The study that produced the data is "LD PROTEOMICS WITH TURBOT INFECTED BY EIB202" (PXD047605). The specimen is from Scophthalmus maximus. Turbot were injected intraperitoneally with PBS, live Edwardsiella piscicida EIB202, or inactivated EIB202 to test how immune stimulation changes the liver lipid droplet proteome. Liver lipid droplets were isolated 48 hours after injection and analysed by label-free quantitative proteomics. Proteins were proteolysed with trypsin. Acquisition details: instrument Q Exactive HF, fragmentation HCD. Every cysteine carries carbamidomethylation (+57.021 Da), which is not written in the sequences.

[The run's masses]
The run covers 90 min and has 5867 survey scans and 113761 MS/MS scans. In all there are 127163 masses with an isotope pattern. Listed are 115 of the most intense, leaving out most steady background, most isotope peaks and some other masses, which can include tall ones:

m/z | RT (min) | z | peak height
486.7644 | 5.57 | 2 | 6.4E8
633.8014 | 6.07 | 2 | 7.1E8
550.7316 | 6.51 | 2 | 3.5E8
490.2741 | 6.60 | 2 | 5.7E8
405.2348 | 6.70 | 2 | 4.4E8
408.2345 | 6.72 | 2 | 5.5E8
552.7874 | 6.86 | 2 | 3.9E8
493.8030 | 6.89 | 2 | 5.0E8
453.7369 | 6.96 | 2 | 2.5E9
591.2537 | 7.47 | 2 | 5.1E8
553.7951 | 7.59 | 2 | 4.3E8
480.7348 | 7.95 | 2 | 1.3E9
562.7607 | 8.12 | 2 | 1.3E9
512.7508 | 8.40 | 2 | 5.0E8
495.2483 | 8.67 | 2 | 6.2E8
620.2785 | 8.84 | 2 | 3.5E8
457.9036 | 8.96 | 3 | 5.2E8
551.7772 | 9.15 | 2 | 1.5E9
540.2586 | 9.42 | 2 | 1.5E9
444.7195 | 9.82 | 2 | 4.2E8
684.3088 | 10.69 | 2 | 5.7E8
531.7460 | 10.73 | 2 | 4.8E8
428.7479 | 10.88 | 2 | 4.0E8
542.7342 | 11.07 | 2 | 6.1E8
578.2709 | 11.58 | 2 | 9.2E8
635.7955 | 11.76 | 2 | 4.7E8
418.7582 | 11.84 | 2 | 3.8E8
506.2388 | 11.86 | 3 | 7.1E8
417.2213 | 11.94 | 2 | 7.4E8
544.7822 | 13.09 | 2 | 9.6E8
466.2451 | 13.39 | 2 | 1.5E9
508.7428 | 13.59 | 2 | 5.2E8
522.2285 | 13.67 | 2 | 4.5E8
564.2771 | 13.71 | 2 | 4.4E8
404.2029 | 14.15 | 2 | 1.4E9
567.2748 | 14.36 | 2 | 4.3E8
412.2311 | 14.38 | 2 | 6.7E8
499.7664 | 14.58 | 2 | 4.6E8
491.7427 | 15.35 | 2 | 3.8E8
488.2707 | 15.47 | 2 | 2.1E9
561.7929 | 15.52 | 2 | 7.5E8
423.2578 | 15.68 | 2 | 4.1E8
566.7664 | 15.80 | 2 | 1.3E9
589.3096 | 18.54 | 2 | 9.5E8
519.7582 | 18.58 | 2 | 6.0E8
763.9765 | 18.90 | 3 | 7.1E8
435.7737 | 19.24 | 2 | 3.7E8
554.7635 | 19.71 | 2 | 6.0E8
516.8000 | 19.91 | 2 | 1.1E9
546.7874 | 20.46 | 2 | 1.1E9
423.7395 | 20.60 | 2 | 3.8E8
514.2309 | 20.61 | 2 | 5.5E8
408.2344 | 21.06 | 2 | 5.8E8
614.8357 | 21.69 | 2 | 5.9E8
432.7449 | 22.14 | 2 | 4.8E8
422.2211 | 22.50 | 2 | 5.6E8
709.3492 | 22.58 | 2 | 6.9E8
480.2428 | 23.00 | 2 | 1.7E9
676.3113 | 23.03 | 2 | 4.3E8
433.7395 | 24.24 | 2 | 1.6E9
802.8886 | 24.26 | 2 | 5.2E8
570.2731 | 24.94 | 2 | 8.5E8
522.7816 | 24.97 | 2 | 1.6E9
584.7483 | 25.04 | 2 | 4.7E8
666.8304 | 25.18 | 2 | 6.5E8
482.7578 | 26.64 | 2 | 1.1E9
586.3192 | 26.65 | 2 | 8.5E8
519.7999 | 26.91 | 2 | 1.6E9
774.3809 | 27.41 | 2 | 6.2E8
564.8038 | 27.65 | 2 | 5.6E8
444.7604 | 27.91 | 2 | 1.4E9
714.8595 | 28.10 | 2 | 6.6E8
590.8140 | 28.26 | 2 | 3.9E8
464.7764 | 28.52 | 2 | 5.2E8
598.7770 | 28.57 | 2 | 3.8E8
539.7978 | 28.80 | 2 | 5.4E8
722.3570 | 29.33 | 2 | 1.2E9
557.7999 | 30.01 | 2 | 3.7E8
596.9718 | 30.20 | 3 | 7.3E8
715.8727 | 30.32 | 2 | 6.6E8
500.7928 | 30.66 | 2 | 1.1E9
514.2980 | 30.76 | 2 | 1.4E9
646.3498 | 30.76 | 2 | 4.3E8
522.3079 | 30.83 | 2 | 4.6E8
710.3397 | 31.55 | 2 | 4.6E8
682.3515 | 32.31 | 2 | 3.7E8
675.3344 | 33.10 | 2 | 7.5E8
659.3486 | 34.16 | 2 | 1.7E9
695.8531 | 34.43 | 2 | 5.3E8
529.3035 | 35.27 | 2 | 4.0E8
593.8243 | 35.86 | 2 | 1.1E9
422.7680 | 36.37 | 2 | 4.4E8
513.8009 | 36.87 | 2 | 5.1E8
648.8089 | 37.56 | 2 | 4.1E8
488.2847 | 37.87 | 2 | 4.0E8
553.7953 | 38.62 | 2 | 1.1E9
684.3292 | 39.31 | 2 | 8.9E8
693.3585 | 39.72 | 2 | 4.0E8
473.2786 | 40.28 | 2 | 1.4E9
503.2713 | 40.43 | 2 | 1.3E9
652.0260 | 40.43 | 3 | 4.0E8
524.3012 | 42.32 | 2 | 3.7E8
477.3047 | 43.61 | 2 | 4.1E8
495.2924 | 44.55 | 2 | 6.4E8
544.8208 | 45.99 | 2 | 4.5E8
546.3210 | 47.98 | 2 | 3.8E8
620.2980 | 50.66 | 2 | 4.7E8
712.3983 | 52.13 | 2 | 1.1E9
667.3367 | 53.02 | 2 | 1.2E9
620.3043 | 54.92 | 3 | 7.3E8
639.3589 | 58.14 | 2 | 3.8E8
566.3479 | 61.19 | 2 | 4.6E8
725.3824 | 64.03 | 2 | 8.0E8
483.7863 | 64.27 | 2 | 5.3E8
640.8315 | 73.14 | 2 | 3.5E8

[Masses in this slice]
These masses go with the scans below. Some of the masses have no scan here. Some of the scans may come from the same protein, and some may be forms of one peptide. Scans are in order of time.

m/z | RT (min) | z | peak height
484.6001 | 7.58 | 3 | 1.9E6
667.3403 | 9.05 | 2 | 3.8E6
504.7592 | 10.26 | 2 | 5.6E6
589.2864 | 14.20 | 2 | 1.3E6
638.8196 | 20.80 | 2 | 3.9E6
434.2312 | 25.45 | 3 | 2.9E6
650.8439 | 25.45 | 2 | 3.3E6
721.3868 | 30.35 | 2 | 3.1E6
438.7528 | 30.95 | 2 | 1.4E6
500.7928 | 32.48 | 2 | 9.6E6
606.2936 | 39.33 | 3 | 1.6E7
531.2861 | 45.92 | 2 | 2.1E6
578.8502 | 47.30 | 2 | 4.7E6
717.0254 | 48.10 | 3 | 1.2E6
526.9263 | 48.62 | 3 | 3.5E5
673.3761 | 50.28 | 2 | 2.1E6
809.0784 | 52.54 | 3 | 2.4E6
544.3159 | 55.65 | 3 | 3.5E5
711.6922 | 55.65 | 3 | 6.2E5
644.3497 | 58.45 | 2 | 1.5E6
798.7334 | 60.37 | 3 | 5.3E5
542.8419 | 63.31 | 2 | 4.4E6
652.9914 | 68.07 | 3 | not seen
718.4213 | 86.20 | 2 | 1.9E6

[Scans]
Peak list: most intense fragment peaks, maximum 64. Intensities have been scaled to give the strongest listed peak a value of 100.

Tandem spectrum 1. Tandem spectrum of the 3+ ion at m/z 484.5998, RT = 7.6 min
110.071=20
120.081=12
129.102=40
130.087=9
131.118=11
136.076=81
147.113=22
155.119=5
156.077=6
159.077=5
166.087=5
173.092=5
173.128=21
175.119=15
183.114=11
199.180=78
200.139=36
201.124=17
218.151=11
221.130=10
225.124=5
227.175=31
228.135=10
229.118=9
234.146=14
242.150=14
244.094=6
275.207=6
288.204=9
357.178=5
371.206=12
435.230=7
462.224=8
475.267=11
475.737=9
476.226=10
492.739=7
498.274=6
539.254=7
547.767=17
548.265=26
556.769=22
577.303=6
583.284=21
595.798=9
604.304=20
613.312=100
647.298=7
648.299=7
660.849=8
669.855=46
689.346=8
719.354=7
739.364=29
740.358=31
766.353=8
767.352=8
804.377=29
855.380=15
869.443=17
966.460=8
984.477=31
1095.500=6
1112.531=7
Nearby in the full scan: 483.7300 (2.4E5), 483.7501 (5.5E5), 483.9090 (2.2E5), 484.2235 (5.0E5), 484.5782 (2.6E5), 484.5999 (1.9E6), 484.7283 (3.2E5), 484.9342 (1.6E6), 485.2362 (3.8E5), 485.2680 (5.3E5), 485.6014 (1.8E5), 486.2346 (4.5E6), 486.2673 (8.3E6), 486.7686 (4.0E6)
ID: ILLQDGTKPDHSK
Estimated probability: 0.99
Protein: Glycogen debranching enzyme (SMAX5B_001269, A0A2U9BLY2)
Fragment matches:
mz,ion
613.312,y11 2+
199.180,a2
669.855,y12 2+
129.102,y1-H2O
984.477,y9
227.175,b2
147.113,y1
556.769,y10 2+
583.284,y5
110.071,imm(H)
604.304,y11-H2O 2+
547.767,y10-H2O 2+
869.443,y8
242.150,LQ internal
234.146,y2
371.206,y3
475.267,b9-NH3 2+
130.087,y1-NH3
966.460,y9-H2O
660.849,y12-H2O 2+
435.230,y8 2+
492.739,y9 2+
1112.531,y10
1095.500,y10-NH3
244.094,QD internal
357.178,LQD internal
159.077,GT internal

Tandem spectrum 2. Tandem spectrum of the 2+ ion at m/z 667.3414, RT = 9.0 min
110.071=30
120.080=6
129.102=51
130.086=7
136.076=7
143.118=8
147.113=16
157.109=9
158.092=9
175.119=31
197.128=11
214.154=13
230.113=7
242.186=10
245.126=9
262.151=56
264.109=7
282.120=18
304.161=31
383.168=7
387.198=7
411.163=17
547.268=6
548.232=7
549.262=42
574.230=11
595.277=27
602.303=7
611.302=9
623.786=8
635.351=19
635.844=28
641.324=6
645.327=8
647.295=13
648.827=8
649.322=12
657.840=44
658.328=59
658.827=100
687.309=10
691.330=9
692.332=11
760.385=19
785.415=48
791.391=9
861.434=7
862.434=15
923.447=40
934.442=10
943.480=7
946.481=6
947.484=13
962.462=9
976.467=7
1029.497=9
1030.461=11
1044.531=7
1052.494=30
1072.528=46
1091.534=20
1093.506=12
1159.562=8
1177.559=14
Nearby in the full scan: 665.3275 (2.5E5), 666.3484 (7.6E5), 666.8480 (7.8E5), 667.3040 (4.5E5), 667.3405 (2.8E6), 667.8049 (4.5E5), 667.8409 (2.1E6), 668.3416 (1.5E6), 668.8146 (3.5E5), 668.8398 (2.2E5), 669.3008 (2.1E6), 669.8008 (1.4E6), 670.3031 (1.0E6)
ID: RTELLGDSAESR
Estimated probability: 0.99
Protein: GST C-terminal domain-containing protein (F2P81_019326, A0A6A4S6T1)
Fragment matches:
mz,ion
658.827,parent-NH3 2+
658.328,parent-H2O 2+
262.151,y2
785.415,b7
1072.528,b10
549.262,y5
175.119,y1
1177.559,y11
947.484,y9
157.109,y1-H2O
245.126,y2-NH3
158.092,y1-NH3
1159.562,b11
943.480,b9
387.198,b3
1044.531,a10

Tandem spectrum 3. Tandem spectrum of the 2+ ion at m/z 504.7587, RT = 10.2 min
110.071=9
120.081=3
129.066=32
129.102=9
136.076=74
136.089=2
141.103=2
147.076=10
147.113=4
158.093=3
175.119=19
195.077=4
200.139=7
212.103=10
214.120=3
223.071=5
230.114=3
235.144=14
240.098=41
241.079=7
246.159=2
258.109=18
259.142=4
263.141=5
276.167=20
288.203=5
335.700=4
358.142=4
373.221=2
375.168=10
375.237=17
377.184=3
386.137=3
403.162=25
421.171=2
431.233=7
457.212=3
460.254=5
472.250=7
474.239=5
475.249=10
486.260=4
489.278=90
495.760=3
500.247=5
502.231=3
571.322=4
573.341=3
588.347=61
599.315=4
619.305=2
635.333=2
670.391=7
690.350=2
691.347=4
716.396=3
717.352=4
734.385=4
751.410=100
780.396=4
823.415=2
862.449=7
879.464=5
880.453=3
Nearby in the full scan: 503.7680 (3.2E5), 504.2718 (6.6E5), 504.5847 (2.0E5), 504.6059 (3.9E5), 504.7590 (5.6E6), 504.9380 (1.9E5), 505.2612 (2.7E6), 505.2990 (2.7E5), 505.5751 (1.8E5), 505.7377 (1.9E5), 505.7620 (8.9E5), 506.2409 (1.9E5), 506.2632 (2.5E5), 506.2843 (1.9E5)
ID: EQYVNVTR
Estimated probability: 0.99
Protein: GST C-terminal domain-containing protein (F2P81_019326, A0A6A4S6T1)
Fragment matches:
mz,ion
751.410,y6
489.278,y4
136.076,imm(Y)
588.347,y5
240.098,b2-H2O
403.162,b3-H2O
276.167,y2
175.119,y1
258.109,b2
375.237,y3
235.144,YV-CO internal
431.233,y7-H2O 2+
241.079,b2-NH3
472.250,y4-NH3
862.449,y7-NH3
263.141,YV internal
879.464,y7
734.385,y6-NH3
259.142,y2-NH3
571.322,y5-NH3
377.184,YVN internal
158.093,y1-NH3
502.231,b4-H2O
230.114,a2
214.120,VN internal
421.171,b3

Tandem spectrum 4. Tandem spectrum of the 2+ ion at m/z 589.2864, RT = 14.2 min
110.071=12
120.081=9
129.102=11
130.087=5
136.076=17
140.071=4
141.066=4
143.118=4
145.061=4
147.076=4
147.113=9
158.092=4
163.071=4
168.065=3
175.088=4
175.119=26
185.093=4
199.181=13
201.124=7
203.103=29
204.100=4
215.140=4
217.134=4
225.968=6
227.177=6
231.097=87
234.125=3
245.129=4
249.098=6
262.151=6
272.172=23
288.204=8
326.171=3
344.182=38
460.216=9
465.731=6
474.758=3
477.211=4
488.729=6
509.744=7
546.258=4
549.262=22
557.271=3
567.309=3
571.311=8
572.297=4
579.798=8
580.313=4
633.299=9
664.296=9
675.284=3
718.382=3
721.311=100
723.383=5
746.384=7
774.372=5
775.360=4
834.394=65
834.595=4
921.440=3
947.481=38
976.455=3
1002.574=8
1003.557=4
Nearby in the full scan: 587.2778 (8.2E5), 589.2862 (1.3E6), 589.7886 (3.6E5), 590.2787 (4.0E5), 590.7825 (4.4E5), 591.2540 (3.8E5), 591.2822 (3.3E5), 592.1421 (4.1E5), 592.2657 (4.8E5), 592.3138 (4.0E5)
Compared with scan 2, the neutral mass is about 156.11 Da lighter. Recurring here: scan 2's y1, y2, y5 and y9.
ID: TELLGDSAESR
Estimated probability: 0.99
Protein: GST C-terminal domain-containing protein (F2P81_019326, A0A6A4S6T1)
Fragment matches:
mz,ion
721.311,y7
231.097,b2
834.394,y8
344.182,b3
947.481,y9
203.103,a2
175.119,y1
549.262,y5
199.181,LL-CO internal
664.296,y6
465.731,y9-NH3 2+
262.151,y2
227.177,LL internal
158.092,y1-NH3
326.171,b3-H2O

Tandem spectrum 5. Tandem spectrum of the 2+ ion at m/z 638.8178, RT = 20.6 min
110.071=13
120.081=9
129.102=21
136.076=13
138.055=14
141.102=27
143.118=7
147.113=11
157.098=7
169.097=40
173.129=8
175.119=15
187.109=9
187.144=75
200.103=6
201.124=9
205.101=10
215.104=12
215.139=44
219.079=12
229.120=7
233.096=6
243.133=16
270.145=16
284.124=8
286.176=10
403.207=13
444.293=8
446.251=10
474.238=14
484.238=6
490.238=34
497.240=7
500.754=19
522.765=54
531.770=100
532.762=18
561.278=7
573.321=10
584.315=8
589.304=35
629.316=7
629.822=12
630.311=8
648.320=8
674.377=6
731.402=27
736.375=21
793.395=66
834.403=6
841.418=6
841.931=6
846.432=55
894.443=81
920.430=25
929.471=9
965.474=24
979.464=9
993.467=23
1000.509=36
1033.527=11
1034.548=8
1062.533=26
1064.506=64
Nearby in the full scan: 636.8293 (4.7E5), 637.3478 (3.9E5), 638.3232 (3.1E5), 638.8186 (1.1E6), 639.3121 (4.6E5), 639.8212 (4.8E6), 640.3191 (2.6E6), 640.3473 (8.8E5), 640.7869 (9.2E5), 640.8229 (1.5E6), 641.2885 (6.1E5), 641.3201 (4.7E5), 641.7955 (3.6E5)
ID: VDPATGFVSGGNR
Estimated probability: 0.99
Protein: Glycogen debranching enzyme (SMAX5B_001269, A0A2U9BLY2)
Fragment matches:
mz,ion
531.770,y11 2+
894.443,y9
793.395,y8
522.765,y11-H2O 2+
169.097,PA internal
589.304,y6
490.238,y5
141.102,PA-CO internal
1062.533,y11
965.474,y10
736.375,y7
270.145,PAT internal
175.119,y1
474.238,y10-H2O 2+
403.207,y4
215.104,b2
187.109,a2
120.081,imm(F)
284.124,DPA internal
630.311,parent-NH3 2+
484.238,b5

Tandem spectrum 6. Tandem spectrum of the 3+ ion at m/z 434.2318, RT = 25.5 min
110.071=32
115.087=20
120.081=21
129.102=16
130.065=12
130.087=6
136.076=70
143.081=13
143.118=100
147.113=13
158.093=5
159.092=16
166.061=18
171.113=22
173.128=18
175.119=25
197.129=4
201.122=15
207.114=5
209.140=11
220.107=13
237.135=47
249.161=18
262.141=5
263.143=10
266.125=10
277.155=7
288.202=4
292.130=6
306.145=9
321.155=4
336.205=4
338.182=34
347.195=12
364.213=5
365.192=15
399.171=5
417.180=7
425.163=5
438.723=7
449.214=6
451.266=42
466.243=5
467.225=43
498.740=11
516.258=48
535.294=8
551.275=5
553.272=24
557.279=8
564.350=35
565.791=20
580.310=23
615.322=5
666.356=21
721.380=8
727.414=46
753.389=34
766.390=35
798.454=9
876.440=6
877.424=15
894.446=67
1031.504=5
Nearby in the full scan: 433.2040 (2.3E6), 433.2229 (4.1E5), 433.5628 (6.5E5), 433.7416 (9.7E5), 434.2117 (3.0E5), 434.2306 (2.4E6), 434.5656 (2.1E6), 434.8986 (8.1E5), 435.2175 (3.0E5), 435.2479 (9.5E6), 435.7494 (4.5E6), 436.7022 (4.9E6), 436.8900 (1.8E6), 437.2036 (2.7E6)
ID: AVVHQWLEYR
Estimated probability: 0.99
Protein: GST C-terminal domain-containing protein (F2P81_019326, A0A6A4S6T1)
Fragment matches:
mz,ion
143.118,a2
136.076,imm(Y)
894.446,y6
516.258,y7 2+
237.135,VH internal
467.225,y3
766.390,y5
338.182,y2
110.071,imm(H)
175.119,y1
580.310,y4
171.113,b2
565.791,y8 2+
159.092,imm(W)
365.192,VHQ internal
877.424,y6-NH3
209.140,VH-CO internal
266.125,HQ internal
721.380,b6
535.294,b5
557.279,y8-NH3 2+
438.723,y6-H2O 2+
449.214,y3-H2O
876.440,y6-H2O
551.275,VHQW internal
1031.504,y7
158.093,y1-NH3
615.322,y9 2+
321.155,y2-NH3
336.205,VVH internal

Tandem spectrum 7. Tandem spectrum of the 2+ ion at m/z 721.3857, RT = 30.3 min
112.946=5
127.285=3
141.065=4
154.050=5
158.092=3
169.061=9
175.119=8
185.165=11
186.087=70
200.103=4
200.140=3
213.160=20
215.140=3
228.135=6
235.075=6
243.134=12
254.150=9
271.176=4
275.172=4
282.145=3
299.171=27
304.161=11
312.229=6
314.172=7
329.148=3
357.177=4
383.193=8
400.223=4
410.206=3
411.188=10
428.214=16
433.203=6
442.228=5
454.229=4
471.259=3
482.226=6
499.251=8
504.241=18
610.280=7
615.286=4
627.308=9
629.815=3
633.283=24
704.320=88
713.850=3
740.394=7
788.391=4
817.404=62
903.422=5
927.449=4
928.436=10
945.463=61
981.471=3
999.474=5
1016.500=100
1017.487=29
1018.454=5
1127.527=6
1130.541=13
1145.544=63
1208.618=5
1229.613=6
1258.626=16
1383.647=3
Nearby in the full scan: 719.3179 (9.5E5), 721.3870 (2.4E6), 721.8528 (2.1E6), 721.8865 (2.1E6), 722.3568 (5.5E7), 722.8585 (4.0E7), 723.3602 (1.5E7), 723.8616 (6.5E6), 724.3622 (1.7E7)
ID: VLVLNDQEDLQR
Estimated probability: 0.80
Other candidates: VLVNLDQEDLQR (confidence 0.10)
The peaks leave doubt about the order of one residue pair.
Protein: Glycogen debranching enzyme (SMAX5B_001269, A0A2U9BLY2), if the peptide is right
Fragment matches for the leading candidate:
mz,ion
213.160,b2
1130.541,y9
185.165,a2
175.119,y1
312.229,b3
1229.613,y10
903.422,y7
788.391,y6
158.092,y1-NH3
Apparently also in the isolation window: ANLEAQIAEAEER, 2+, precursor 722.36. Ions: b2 186.087, b3 299.171, y2 304.161, b4 428.214, y3 433.203, b5 499.251, y4 504.241, b6 627.308, y5 633.283, y6 704.320, b7 740.394, y7 817.404, y8 945.463, y9 1016.500, y10 1145.544, y11 1258.626

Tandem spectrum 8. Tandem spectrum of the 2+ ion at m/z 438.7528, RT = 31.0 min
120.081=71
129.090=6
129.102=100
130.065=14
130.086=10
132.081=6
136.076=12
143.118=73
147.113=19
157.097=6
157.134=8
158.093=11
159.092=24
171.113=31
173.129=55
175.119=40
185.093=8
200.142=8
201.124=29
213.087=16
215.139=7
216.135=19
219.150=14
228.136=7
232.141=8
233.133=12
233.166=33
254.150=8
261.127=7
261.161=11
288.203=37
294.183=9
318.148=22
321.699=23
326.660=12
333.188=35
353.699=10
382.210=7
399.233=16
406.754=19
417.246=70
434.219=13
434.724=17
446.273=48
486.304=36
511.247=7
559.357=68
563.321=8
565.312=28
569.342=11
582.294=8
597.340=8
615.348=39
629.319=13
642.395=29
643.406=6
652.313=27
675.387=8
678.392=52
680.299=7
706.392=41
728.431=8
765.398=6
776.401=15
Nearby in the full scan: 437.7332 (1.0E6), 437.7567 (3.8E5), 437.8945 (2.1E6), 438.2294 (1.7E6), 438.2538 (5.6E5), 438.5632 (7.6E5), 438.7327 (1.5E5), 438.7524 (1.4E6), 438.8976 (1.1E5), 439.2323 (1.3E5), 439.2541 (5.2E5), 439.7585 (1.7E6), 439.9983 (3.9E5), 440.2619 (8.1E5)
ID: GLM[+15.9949]LLTGR
Estimated probability: 0.99
Protein: Glycogen debranching enzyme (SMAX5B_001269, A0A2U9BLY2)
Fragment matches:
mz,ion
143.118,a2
559.357,y5
446.273,y4
706.392,y6
175.119,y1
333.188,y3
171.113,b2
642.395,y6-CH4SO
321.699,y6-CH4SO 2+
318.148,b3
406.754,parent-CH4SO 2+
158.093,y1-NH3
353.699,y6 2+
232.141,y2
254.150,b3-CH4SO

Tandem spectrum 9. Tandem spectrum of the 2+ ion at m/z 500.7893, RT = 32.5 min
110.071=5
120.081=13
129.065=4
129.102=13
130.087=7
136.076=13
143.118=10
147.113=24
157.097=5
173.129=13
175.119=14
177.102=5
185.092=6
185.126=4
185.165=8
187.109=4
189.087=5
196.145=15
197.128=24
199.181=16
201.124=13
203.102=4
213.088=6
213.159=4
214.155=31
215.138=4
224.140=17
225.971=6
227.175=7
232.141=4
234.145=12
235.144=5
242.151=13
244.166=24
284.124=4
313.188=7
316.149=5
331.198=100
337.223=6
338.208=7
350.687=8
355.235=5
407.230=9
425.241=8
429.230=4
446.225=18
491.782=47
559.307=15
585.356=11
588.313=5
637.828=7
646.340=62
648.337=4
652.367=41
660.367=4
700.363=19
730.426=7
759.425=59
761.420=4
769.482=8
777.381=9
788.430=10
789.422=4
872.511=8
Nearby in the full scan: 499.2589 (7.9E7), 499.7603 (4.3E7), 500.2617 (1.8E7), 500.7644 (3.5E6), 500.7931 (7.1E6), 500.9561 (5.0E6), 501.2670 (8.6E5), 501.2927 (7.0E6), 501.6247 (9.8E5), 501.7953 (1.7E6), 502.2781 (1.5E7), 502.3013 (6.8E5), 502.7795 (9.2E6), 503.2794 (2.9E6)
ID: QLLSLDPSK
Estimated probability: 0.99
Protein: 18S rRNA aminocarboxypropyltransferase (SMAX5B_020437, A0A2U9CNV0)
Fragment matches:
mz,ion
331.198,y3
646.340,y6
759.425,y7
491.782,parent-H2O 2+
652.367,b6-H2O
214.155,a2
147.113,y1
446.225,y4
224.140,b2-H2O
199.181,LL-CO internal
559.307,y5
242.151,b2
173.129,LS-CO internal
129.102,y1-H2O
201.124,LS internal
234.145,y2
425.241,b4-NH3
872.511,y8
338.208,b3-NH3
130.087,y1-NH3
227.175,LL internal
313.188,y3-H2O
185.092,PS internal
213.088,DP internal
337.223,b3-H2O
355.235,b3
316.149,SLD internal
157.097,PS-CO internal

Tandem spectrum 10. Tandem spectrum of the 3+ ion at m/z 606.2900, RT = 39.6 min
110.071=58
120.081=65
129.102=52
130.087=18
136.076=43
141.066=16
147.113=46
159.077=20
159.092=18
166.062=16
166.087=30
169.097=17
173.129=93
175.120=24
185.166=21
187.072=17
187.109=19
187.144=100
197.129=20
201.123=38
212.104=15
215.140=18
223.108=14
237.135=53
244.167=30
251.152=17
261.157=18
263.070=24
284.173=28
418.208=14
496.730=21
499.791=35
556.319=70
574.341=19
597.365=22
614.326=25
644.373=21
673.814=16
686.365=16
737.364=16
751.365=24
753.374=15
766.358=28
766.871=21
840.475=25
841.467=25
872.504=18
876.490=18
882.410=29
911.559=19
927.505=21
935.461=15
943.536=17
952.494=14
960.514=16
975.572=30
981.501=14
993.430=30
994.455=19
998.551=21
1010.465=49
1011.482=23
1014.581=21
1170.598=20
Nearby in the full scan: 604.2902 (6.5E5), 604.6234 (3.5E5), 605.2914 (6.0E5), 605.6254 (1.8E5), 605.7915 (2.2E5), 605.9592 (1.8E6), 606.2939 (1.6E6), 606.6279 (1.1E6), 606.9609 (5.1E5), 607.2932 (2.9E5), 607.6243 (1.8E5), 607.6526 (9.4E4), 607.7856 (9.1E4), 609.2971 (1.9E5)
ID: ADVDM[+15.9949]VDQSGWSLLHK
Estimated probability: 0.99
Protein: Ubiquitin-conjugating enzyme E2 G1 (SMAX5B_004193, A0A2U9B9I8)
Fragment matches:
mz,ion
110.071,imm(H)
129.102,y1-H2O
147.113,y1
766.358,y13 2+
284.173,y2
840.475,y7
927.505,y8
1170.598,y10
159.077,a2
159.092,imm(W)
130.087,y1-NH3
187.072,b2

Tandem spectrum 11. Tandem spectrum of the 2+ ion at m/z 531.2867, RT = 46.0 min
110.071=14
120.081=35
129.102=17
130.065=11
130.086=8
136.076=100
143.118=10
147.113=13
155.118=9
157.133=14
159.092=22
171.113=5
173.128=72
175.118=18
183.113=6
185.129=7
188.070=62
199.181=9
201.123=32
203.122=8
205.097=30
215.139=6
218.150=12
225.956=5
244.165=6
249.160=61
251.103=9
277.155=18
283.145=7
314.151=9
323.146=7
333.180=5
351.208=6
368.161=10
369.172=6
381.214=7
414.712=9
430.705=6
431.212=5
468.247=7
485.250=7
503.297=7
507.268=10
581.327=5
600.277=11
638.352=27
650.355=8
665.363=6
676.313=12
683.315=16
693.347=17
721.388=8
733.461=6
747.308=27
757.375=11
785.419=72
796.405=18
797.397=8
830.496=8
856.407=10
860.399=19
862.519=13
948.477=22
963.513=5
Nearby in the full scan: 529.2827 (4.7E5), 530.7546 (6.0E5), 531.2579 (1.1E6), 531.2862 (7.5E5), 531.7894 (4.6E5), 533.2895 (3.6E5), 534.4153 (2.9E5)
ID: LYFGLSYAK
Estimated probability: 0.99
Protein: 18S rRNA aminocarboxypropyltransferase (SMAX5B_020437, A0A2U9CNV0)
Fragment matches:
mz,ion
136.076,imm(Y)
785.419,y7
249.160,a2
120.081,imm(F)
201.123,y2-NH3
638.352,y6
948.477,y8
277.155,b2
129.102,y1-H2O
147.113,y1
218.150,y2
368.161,YFG internal
130.086,y1-NH3
468.247,y4
381.214,y3
581.327,y5

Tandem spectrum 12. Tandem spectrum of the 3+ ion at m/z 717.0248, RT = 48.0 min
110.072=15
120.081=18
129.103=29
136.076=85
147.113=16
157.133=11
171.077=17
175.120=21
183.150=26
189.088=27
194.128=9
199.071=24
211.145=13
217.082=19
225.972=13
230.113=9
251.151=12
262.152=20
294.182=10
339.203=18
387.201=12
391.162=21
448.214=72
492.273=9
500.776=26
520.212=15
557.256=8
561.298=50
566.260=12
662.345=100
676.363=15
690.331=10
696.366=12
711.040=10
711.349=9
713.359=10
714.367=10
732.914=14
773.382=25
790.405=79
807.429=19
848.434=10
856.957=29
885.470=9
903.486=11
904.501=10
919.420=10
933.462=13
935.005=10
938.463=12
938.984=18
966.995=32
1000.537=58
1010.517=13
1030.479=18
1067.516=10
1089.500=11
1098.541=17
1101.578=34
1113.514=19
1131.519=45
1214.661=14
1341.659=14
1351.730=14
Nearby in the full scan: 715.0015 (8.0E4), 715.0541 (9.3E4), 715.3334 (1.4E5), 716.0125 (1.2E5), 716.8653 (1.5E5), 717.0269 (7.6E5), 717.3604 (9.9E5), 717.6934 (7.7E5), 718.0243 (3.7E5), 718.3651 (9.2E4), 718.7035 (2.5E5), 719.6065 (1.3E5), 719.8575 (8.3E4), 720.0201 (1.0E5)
ID: ESGYTM[+15.9949]IHLTPLQTLGESR
Estimated probability: 0.99
Protein: Glycogen debranching enzyme (SMAX5B_001269, A0A2U9BLY2)
Fragment matches:
mz,ion
662.345,y6
136.076,imm(Y)
790.405,y7
448.214,y4
1000.537,y9
561.298,y5
1131.519,b10-H2O
1101.578,y10
966.995,y17 2+
856.957,y15 2+
189.088,a2
183.150,PL-CO internal
500.776,y9 2+
773.382,y7-NH3
199.071,b2-H2O
175.120,y1
262.152,y2
217.082,b2
1030.479,b9-H2O
339.203,PLQ internal
110.072,imm(H)
520.212,b5-H2O
676.363,y12 2+
1351.730,y12
1214.661,y11
1341.659,b12-H2O
732.914,y13 2+
211.145,PL internal
1010.517,y18 2+
566.260,b10-H2O 2+
251.151,IH internal
387.201,y7-NH3 2+
903.486,y8
848.434,y15-NH3 2+
885.470,y8-H2O
711.349,parent-NH3 3+
230.113,QT internal

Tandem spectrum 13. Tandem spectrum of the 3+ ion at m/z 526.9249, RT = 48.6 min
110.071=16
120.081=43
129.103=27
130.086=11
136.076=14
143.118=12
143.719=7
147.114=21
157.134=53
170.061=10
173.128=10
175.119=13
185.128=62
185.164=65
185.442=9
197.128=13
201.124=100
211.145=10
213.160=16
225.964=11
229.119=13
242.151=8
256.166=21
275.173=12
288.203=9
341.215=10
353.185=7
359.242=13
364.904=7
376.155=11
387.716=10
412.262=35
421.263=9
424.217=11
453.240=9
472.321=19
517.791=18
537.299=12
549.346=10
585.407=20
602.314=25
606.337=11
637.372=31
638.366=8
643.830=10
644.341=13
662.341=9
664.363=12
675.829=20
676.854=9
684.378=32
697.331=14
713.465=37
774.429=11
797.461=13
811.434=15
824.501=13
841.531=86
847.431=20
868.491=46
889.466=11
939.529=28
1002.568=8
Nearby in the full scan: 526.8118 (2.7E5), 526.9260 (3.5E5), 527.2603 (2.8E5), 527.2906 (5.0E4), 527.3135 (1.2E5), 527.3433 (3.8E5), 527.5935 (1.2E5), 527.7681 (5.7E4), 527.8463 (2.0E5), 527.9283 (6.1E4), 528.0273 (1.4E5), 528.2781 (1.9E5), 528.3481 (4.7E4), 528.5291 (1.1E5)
ID: DLM[+15.9949]SNLDHPFFVK
Estimated probability: 0.99
Protein: 18S rRNA aminocarboxypropyltransferase (SMAX5B_020437, A0A2U9CNV0)
Fragment matches:
mz,ion
201.124,a2
120.081,imm(F)
637.372,y5
129.103,y1-H2O
602.314,y10 2+
147.114,y1
675.829,y11 2+
110.071,imm(H)
229.119,b2
197.128,y3 2+
889.466,y7
376.155,b3
130.086,y1-NH3
774.429,y6
643.830,y11-CH4SO 2+
387.716,y6 2+
Apparently also in the isolation window: IAALFYVAGK, 2+, precursor 526.81. Ions: b2 185.128, b3 256.166, y3 275.173, y6 684.378, y7 797.461, y8 868.491, y9 939.529

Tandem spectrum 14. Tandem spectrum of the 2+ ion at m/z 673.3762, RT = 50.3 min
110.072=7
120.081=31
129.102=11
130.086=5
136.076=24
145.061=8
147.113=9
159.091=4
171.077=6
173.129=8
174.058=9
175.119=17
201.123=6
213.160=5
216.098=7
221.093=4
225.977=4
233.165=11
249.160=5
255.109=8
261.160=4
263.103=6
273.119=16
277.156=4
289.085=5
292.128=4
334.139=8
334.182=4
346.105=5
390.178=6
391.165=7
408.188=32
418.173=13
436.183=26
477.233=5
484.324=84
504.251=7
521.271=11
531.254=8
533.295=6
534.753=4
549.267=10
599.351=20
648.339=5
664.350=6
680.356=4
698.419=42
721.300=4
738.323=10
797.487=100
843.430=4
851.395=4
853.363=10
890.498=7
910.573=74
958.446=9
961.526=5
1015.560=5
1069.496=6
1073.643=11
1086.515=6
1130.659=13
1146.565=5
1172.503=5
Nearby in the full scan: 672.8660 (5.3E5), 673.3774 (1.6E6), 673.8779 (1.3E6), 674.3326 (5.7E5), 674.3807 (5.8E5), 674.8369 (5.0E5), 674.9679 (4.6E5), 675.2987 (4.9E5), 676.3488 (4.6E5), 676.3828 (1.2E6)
ID: SGAGYIVVDPVLR
Estimated probability: 0.99
Protein: Glycogen debranching enzyme (SMAX5B_001269, A0A2U9BLY2)
Fragment matches:
mz,ion
797.487,y7
484.324,y4
910.573,y8
698.419,y6
408.188,a5
436.183,b5
136.076,imm(Y)
599.351,y5
175.119,y1
273.119,b4
1130.659,y10
418.173,b5-H2O
521.271,a6
1073.643,y9
549.267,b6
255.109,b4-H2O
531.254,b6-H2O
145.061,b2
216.098,b3
648.339,b7
249.160,YI-CO internal
213.160,IV internal
221.093,GY internal
292.128,AGY internal
277.156,YI internal
Apparently also in the isolation window: FLQDYFDGTLK, 2+, precursor 673.83. Ions: y1 147.113, b2 261.160, y5 533.295, y6 680.356, y7 843.430, y8 958.446, y9 1086.515

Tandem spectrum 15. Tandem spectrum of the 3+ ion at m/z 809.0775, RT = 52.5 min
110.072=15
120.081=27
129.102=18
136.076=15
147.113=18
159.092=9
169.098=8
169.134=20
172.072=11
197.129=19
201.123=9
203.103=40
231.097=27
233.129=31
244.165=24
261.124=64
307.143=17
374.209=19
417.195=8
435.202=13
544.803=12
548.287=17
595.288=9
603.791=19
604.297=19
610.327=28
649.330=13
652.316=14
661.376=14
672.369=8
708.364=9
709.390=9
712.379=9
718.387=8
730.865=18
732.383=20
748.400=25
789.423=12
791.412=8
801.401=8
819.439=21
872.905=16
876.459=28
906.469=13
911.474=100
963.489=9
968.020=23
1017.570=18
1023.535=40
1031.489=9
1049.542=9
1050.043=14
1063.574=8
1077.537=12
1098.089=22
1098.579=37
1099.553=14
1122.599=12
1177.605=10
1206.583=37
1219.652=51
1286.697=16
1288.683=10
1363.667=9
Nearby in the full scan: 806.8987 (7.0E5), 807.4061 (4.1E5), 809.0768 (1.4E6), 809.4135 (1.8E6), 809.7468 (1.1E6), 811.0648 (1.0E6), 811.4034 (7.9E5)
ID: TPLHEAVASGNEPVFSQLLQCK
Estimated probability: 0.99
Protein: Ubiquitin-conjugating enzyme E2 G1 (SMAX5B_004193, A0A2U9B9I8)
Fragment matches:
mz,ion
1219.652,y10
1023.535,y8
1206.583,b12
610.327,y10 2+
876.459,y7
120.081,imm(F)
748.400,b7
819.439,b8
604.297,b12 2+ M+1
603.791,b12 2+
147.113,y1
129.102,y1-H2O
307.143,y2
548.287,y4
110.072,imm(H)
661.376,y5
652.316,b13 2+
906.469,b9
649.330,b6
435.202,y3
789.423,y6
1077.537,b11
1122.599,y9
1049.542,a11
963.489,b10
417.195,y3-H2O
672.369,PVFSQL internal

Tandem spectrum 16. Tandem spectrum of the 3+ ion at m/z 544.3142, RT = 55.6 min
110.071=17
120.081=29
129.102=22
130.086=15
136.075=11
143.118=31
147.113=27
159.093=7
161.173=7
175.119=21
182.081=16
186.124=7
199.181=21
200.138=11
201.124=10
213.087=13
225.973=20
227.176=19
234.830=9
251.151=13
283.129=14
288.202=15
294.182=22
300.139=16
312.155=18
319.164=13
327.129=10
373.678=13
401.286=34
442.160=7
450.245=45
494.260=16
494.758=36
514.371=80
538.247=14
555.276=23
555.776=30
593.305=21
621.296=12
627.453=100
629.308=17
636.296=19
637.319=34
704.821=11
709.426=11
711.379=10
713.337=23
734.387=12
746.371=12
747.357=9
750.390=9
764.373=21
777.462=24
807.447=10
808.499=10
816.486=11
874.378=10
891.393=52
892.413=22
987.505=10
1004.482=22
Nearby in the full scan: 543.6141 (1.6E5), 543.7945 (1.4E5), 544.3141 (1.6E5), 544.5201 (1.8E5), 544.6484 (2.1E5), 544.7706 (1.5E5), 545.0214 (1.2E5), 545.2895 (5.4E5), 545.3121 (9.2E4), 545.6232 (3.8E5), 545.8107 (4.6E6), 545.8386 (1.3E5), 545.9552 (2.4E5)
ID: LHAGAPNDDIIILLR
Estimated probability: 0.98
Protein: Nucleolar complex protein 3 homolog (SMAX5B_007223, A0A2U9CPY5)
Fragment matches:
mz,ion
627.453,y5
514.371,y4
891.393,b9
450.245,b5
401.286,y3
1004.482,b10
175.119,y1
110.071,imm(H)
288.202,y2
251.151,b2
327.129,PND internal

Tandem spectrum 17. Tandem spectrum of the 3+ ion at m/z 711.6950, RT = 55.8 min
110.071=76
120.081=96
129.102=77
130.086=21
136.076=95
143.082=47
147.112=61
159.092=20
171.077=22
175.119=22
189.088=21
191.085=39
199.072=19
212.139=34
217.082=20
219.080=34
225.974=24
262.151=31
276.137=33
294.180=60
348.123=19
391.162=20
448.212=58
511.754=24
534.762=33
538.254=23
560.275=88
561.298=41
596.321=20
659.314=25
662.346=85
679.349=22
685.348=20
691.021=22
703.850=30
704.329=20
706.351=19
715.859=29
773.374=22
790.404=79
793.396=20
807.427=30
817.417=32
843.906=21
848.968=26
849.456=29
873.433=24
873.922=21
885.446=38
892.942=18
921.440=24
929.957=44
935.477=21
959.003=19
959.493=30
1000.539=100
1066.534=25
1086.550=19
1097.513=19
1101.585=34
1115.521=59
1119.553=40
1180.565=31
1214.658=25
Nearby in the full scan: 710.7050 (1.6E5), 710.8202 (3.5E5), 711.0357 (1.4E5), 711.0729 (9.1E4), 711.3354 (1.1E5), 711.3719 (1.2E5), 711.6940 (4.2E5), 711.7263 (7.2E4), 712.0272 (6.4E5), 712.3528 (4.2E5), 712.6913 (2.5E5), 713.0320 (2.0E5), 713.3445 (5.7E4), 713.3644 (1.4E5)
Against scan 12, the neutral mass is about 15.99 Da lighter. Shared peaks include scan 12's y2, y4, y5, y6, y7, y9, y10 and y11. Moved by the same mass, divided by the ion's charge: scan 12's y15 2+ to 848.968, y17 2+ to 959.003.
ID: ESGYTMIHLTPLQTLGESR
Estimated probability: 0.99
Protein: Glycogen debranching enzyme (SMAX5B_001269, A0A2U9BLY2)
Fragment matches:
mz,ion
1000.539,y9
136.076,imm(Y)
662.346,y6
790.404,y7
110.071,imm(H)
1115.521,b10-H2O
448.212,y4
561.298,y5
1101.585,y10
262.151,y2
848.968,y15 2+
1214.658,y11
175.119,y1
773.374,y7-NH3
189.088,a2
217.082,b2
199.072,b2-H2O
959.003,y17 2+
Apparently also in the isolation window: M[+15.9949]KLEADLHNMQGLVEDFK, 3+, precursor 712.01. Ions: y1 147.112, b2 276.137, y2 294.180, y4 538.254, b6 704.329, y7 807.427, b7 817.417, y8 935.477, y10 1180.565

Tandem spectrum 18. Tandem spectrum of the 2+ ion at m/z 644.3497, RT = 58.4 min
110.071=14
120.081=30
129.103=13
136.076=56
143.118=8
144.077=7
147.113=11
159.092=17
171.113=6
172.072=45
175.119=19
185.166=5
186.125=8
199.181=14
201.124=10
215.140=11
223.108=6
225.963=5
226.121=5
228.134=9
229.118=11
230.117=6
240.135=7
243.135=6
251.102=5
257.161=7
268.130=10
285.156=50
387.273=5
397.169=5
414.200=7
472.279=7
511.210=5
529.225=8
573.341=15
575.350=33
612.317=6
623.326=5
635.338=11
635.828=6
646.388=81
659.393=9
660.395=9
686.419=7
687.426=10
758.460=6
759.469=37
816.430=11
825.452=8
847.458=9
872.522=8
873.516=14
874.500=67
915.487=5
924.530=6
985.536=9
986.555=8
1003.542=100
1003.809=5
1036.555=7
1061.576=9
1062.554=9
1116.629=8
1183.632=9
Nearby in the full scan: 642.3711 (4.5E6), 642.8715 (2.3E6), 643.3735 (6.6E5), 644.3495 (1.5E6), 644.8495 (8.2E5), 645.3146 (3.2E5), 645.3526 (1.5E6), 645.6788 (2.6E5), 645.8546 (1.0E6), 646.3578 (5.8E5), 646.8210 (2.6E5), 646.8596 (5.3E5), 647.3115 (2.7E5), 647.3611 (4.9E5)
ID: NGLEDIASTLVR
Estimated probability: 0.99
Protein: Ubiquitin-conjugating enzyme E2 G1 (SMAX5B_004193, A0A2U9B9I8)
Fragment matches:
mz,ion
1003.542,y9
646.388,y6
874.500,y8
285.156,b3
172.072,b2
759.469,y7
575.350,y5
175.119,y1
229.118,DI internal
215.140,TL internal
635.338,parent-H2O 2+
268.130,b3-NH3
201.124,DI-CO internal
985.536,y9-H2O
1116.629,y10
143.118,GL-CO internal
529.225,b5
257.161,a3
414.200,b4
144.077,a2
243.135,LE internal
171.113,GL internal
397.169,b4-NH3
511.210,b5-H2O
387.273,y3

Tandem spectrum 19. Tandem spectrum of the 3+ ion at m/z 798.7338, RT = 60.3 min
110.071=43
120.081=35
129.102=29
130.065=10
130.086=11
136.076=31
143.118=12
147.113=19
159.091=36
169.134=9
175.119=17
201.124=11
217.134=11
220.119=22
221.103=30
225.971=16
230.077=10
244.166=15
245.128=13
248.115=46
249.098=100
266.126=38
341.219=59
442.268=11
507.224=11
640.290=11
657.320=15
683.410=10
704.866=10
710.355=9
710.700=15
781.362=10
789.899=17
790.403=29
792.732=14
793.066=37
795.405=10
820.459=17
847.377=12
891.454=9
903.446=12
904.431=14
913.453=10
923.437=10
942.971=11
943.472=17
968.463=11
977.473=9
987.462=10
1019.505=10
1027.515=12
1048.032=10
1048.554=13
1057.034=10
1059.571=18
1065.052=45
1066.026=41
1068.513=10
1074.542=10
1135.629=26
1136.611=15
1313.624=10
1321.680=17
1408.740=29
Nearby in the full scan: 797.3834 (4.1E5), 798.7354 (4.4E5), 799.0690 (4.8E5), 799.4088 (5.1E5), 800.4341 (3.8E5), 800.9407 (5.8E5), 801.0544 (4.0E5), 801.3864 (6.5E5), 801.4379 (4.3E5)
ID: QHPFFDTISWSDLHLQTPPK
Estimated probability: 0.99
Protein: 18S rRNA aminocarboxypropyltransferase (SMAX5B_020437, A0A2U9CNV0)
Fragment matches:
mz,ion
249.098,b2-NH3
341.219,y3
248.115,b2-H2O
1065.052,y18 2+
110.071,imm(H)
266.126,b2
793.066,parent-NH3 3+
159.091,imm(W)
120.081,imm(F)
1408.740,y12
129.102,y1-H2O
1135.629,y10
147.113,y1
1321.680,y11
820.459,y7
943.472,y16 2+ M+1
244.166,y2
657.320,b5
792.732,parent-H2O 3+
904.431,b15-NH3 2+
245.128,PF internal
847.377,b14-H2O 2+
442.268,y4
507.224,PFFD internal
201.124,IS internal
968.463,b8-H2O
130.086,y1-NH3
217.134,PF-CO internal
942.971,y16 2+
640.290,b5-NH3
683.410,y6
704.866,y12 2+

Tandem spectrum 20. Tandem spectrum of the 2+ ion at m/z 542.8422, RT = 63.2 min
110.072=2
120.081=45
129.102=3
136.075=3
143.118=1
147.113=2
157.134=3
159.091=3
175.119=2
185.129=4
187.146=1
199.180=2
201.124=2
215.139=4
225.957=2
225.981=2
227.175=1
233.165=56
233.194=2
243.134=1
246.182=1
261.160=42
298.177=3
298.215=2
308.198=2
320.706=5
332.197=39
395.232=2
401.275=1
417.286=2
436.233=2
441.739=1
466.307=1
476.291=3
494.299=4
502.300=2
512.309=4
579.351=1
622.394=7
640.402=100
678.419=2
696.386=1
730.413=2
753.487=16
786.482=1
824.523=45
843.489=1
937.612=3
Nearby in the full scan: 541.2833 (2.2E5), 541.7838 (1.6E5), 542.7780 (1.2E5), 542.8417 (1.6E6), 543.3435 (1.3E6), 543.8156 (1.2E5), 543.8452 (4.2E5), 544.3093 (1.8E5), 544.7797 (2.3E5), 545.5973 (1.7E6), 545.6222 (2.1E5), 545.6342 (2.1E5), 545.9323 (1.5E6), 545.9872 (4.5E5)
ID: FLALPPLSVK
Estimated probability: 0.99
Protein: Glycogen debranching enzyme (SMAX5B_001269, A0A2U9BLY2)
Fragment matches:
mz,ion
640.402,y6
233.165,a2
824.523,y8
120.081,imm(F)
261.160,b2
332.197,b3
753.487,y7
622.394,y6-H2O
320.706,y6 2+
185.129,LA internal
494.299,PPLSV internal
937.612,y9
157.134,LA-CO internal
298.177,PLS internal
129.102,y1-H2O
147.113,y1
308.198,LPP internal
201.124,LS internal
298.215,LAL internal
246.182,y2

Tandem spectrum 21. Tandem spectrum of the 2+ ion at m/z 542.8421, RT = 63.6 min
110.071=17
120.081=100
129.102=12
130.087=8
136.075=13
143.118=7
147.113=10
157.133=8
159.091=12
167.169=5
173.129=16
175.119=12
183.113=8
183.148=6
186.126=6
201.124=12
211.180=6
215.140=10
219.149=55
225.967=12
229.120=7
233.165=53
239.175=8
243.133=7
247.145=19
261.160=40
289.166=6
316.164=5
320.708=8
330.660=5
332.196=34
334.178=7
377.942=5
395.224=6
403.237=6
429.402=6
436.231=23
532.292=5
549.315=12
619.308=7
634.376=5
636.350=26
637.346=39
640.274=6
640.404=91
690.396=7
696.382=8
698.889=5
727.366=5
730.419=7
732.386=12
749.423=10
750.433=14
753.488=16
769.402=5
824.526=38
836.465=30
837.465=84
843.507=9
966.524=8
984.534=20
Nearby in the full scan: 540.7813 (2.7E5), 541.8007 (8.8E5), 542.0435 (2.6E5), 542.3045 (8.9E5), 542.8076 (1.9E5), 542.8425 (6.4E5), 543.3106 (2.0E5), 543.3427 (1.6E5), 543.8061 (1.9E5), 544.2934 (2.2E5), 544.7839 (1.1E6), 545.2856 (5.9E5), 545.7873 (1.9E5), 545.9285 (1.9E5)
Same precursor as scan 20 and at about the same time. The peaks in common include scan 20's b2, b3, y1, y6, y6 2+, y7 and y8.
ID: FLALPPLSVK
Estimated probability: 0.90
Protein: Glycogen debranching enzyme (SMAX5B_001269, A0A2U9BLY2)
Fragment matches:
mz,ion
120.081,imm(F)
640.404,y6
233.165,a2
261.160,b2
824.526,y8
332.196,b3
753.488,y7
129.102,y1-H2O
147.113,y1
130.087,y1-NH3
320.708,y6 2+

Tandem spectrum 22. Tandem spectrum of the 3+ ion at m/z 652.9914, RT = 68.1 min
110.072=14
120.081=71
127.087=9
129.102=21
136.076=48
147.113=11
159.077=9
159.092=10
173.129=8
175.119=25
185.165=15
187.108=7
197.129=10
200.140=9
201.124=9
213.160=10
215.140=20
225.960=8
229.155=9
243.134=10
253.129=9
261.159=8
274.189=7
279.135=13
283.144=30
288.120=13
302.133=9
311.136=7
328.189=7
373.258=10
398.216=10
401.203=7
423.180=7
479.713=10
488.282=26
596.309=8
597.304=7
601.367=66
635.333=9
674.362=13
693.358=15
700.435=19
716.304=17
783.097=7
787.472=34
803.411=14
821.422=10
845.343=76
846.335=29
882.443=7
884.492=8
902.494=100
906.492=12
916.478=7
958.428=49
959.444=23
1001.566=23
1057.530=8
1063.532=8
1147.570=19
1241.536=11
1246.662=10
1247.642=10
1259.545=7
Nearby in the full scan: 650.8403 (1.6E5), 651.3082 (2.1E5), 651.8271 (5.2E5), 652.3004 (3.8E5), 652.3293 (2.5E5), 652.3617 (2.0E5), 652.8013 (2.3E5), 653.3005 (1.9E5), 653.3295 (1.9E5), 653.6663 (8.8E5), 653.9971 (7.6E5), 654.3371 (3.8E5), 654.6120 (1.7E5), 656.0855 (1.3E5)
ID: FYSAEIVCALEYLHNK
Estimated probability: 0.99
Protein: 18S rRNA aminocarboxypropyltransferase (SMAX5B_020437, A0A2U9CNV0)
Fragment matches:
mz,ion
120.081,imm(F)
136.076,imm(Y)
283.144,a2
129.102,y1-H2O
1147.570,y9
803.411,y6
110.072,imm(H)
288.120,SAE internal
674.362,y5
147.113,y1
398.216,y3
261.159,y2
916.478,y7
401.203,SAEI internal
311.136,b2

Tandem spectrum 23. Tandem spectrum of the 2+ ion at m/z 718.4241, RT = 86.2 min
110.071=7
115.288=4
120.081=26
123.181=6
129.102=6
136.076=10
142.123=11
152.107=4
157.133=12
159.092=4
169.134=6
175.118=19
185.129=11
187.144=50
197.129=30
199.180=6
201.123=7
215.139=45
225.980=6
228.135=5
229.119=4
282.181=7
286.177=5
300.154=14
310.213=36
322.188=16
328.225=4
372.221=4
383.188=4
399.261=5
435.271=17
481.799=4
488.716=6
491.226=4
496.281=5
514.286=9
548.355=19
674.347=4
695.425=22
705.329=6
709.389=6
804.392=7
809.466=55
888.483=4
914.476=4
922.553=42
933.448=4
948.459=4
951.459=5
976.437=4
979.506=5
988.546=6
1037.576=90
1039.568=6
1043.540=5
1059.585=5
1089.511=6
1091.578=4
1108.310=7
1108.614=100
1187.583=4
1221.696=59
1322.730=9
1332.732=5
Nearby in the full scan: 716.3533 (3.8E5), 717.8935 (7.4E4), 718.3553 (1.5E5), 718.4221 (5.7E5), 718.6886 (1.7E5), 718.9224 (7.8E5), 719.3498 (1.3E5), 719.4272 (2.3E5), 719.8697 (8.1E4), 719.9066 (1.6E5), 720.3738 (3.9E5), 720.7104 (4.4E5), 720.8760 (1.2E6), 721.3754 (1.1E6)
ID: LTLADLNFLLFR
Estimated probability: 0.90
Protein: Glycogen debranching enzyme (SMAX5B_001269, A0A2U9BLY2)
Fragment matches:
mz,ion
1108.614,y9
1037.576,y8
1221.696,y10
809.466,y6
187.144,a2
215.139,b2
922.553,y7
310.213,b3-H2O
197.129,b2-H2O
120.081,imm(F)
695.425,y5
175.118,y1
548.355,y4
435.271,y3
322.188,y2
300.154,LAD internal
157.133,LA-CO internal
185.129,LA internal
514.286,b5
201.123,DL-CO internal
228.135,LN internal
286.177,TLA internal
496.281,b5-H2O
399.261,b4
328.225,b3
229.119,DL internal
1091.578,y9-NH3
888.483,b8

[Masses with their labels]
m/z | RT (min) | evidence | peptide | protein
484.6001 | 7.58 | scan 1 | ILLQDGTKPDHSK | Glycogen debranching enzyme (A0A2U9BLY2)
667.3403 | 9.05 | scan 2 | RTELLGDSAESR | GST C-terminal domain-containing protein (A0A6A4S6T1)
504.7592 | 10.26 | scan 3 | EQYVNVTR | GST C-terminal domain-containing protein (A0A6A4S6T1)
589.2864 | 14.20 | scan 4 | TELLGDSAESR | GST C-terminal domain-containing protein (A0A6A4S6T1)
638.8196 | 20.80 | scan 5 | VDPATGFVSGGNR | Glycogen debranching enzyme (A0A2U9BLY2)
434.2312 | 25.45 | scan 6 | AVVHQWLEYR | GST C-terminal domain-containing protein (A0A6A4S6T1)
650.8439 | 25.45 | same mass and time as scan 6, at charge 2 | AVVHQWLEYR | GST C-terminal domain-containing protein (A0A6A4S6T1)
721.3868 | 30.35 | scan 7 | VLVLNDQEDLQR (uncertain) | Glycogen debranching enzyme (A0A2U9BLY2), if the peptide is right
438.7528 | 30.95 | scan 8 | GLM[+15.9949]LLTGR | Glycogen debranching enzyme (A0A2U9BLY2)
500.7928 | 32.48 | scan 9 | QLLSLDPSK | 18S rRNA aminocarboxypropyltransferase (A0A2U9CNV0)
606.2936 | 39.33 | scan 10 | ADVDM[+15.9949]VDQSGWSLLHK | Ubiquitin-conjugating enzyme E2 G1 (A0A2U9B9I8)
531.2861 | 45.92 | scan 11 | LYFGLSYAK | 18S rRNA aminocarboxypropyltransferase (A0A2U9CNV0)
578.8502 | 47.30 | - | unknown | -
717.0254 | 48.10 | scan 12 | ESGYTM[+15.9949]IHLTPLQTLGESR | Glycogen debranching enzyme (A0A2U9BLY2)
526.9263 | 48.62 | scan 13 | DLM[+15.9949]SNLDHPFFVK | 18S rRNA aminocarboxypropyltransferase (A0A2U9CNV0)
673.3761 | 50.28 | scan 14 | SGAGYIVVDPVLR | Glycogen debranching enzyme (A0A2U9BLY2)
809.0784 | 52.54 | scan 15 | TPLHEAVASGNEPVFSQLLQCK | Ubiquitin-conjugating enzyme E2 G1 (A0A2U9B9I8)
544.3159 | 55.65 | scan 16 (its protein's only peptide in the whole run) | LHAGAPNDDIIILLR | Nucleolar complex protein 3 homolog (A0A2U9CPY5) (rests on one peptide)
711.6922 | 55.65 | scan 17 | ESGYTMIHLTPLQTLGESR | Glycogen debranching enzyme (A0A2U9BLY2)
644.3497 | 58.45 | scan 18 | NGLEDIASTLVR | Ubiquitin-conjugating enzyme E2 G1 (A0A2U9B9I8)
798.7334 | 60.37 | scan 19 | QHPFFDTISWSDLHLQTPPK | 18S rRNA aminocarboxypropyltransferase (A0A2U9CNV0)
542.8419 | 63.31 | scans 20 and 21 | FLALPPLSVK | Glycogen debranching enzyme (A0A2U9BLY2)
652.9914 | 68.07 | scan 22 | FYSAEIVCALEYLHNK | 18S rRNA aminocarboxypropyltransferase (A0A2U9CNV0)
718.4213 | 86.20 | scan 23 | LTLADLNFLLFR | Glycogen debranching enzyme (A0A2U9BLY2)

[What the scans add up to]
- Scans 1, 5, 8, 12, 14, 17, 20, 21 and 23: 7 peptides of Glycogen debranching enzyme (SMAX5B_001269, A0A2U9BLY2). These scans cover residues 105-117, 155-173, 318-330, 903-914, 1057-1066, 1113-1120 and 1245-1257 of its 1536 residues. Scan 7 may belong here too.
- Scans 2, 3, 4 and 6: 4 peptides of GST C-terminal domain-containing protein (F2P81_019326, A0A6A4S6T1). These scans cover residues 136-157 and 227-234 of its 265 residues.
- Scans 9, 11, 13, 19 and 22: 5 peptides of 18S rRNA aminocarboxypropyltransferase (SMAX5B_020437, A0A2U9CNV0). These scans cover residues 402-414, 425-433, 454-469, 585-593 and 608-627 of its 825 residues.
- Scans 10, 15 and 18: 3 peptides of Ubiquitin-conjugating enzyme E2 G1 (SMAX5B_004193, A0A2U9B9I8). These scans cover residues 432-447, 521-542 and 842-853 of its 1313 residues.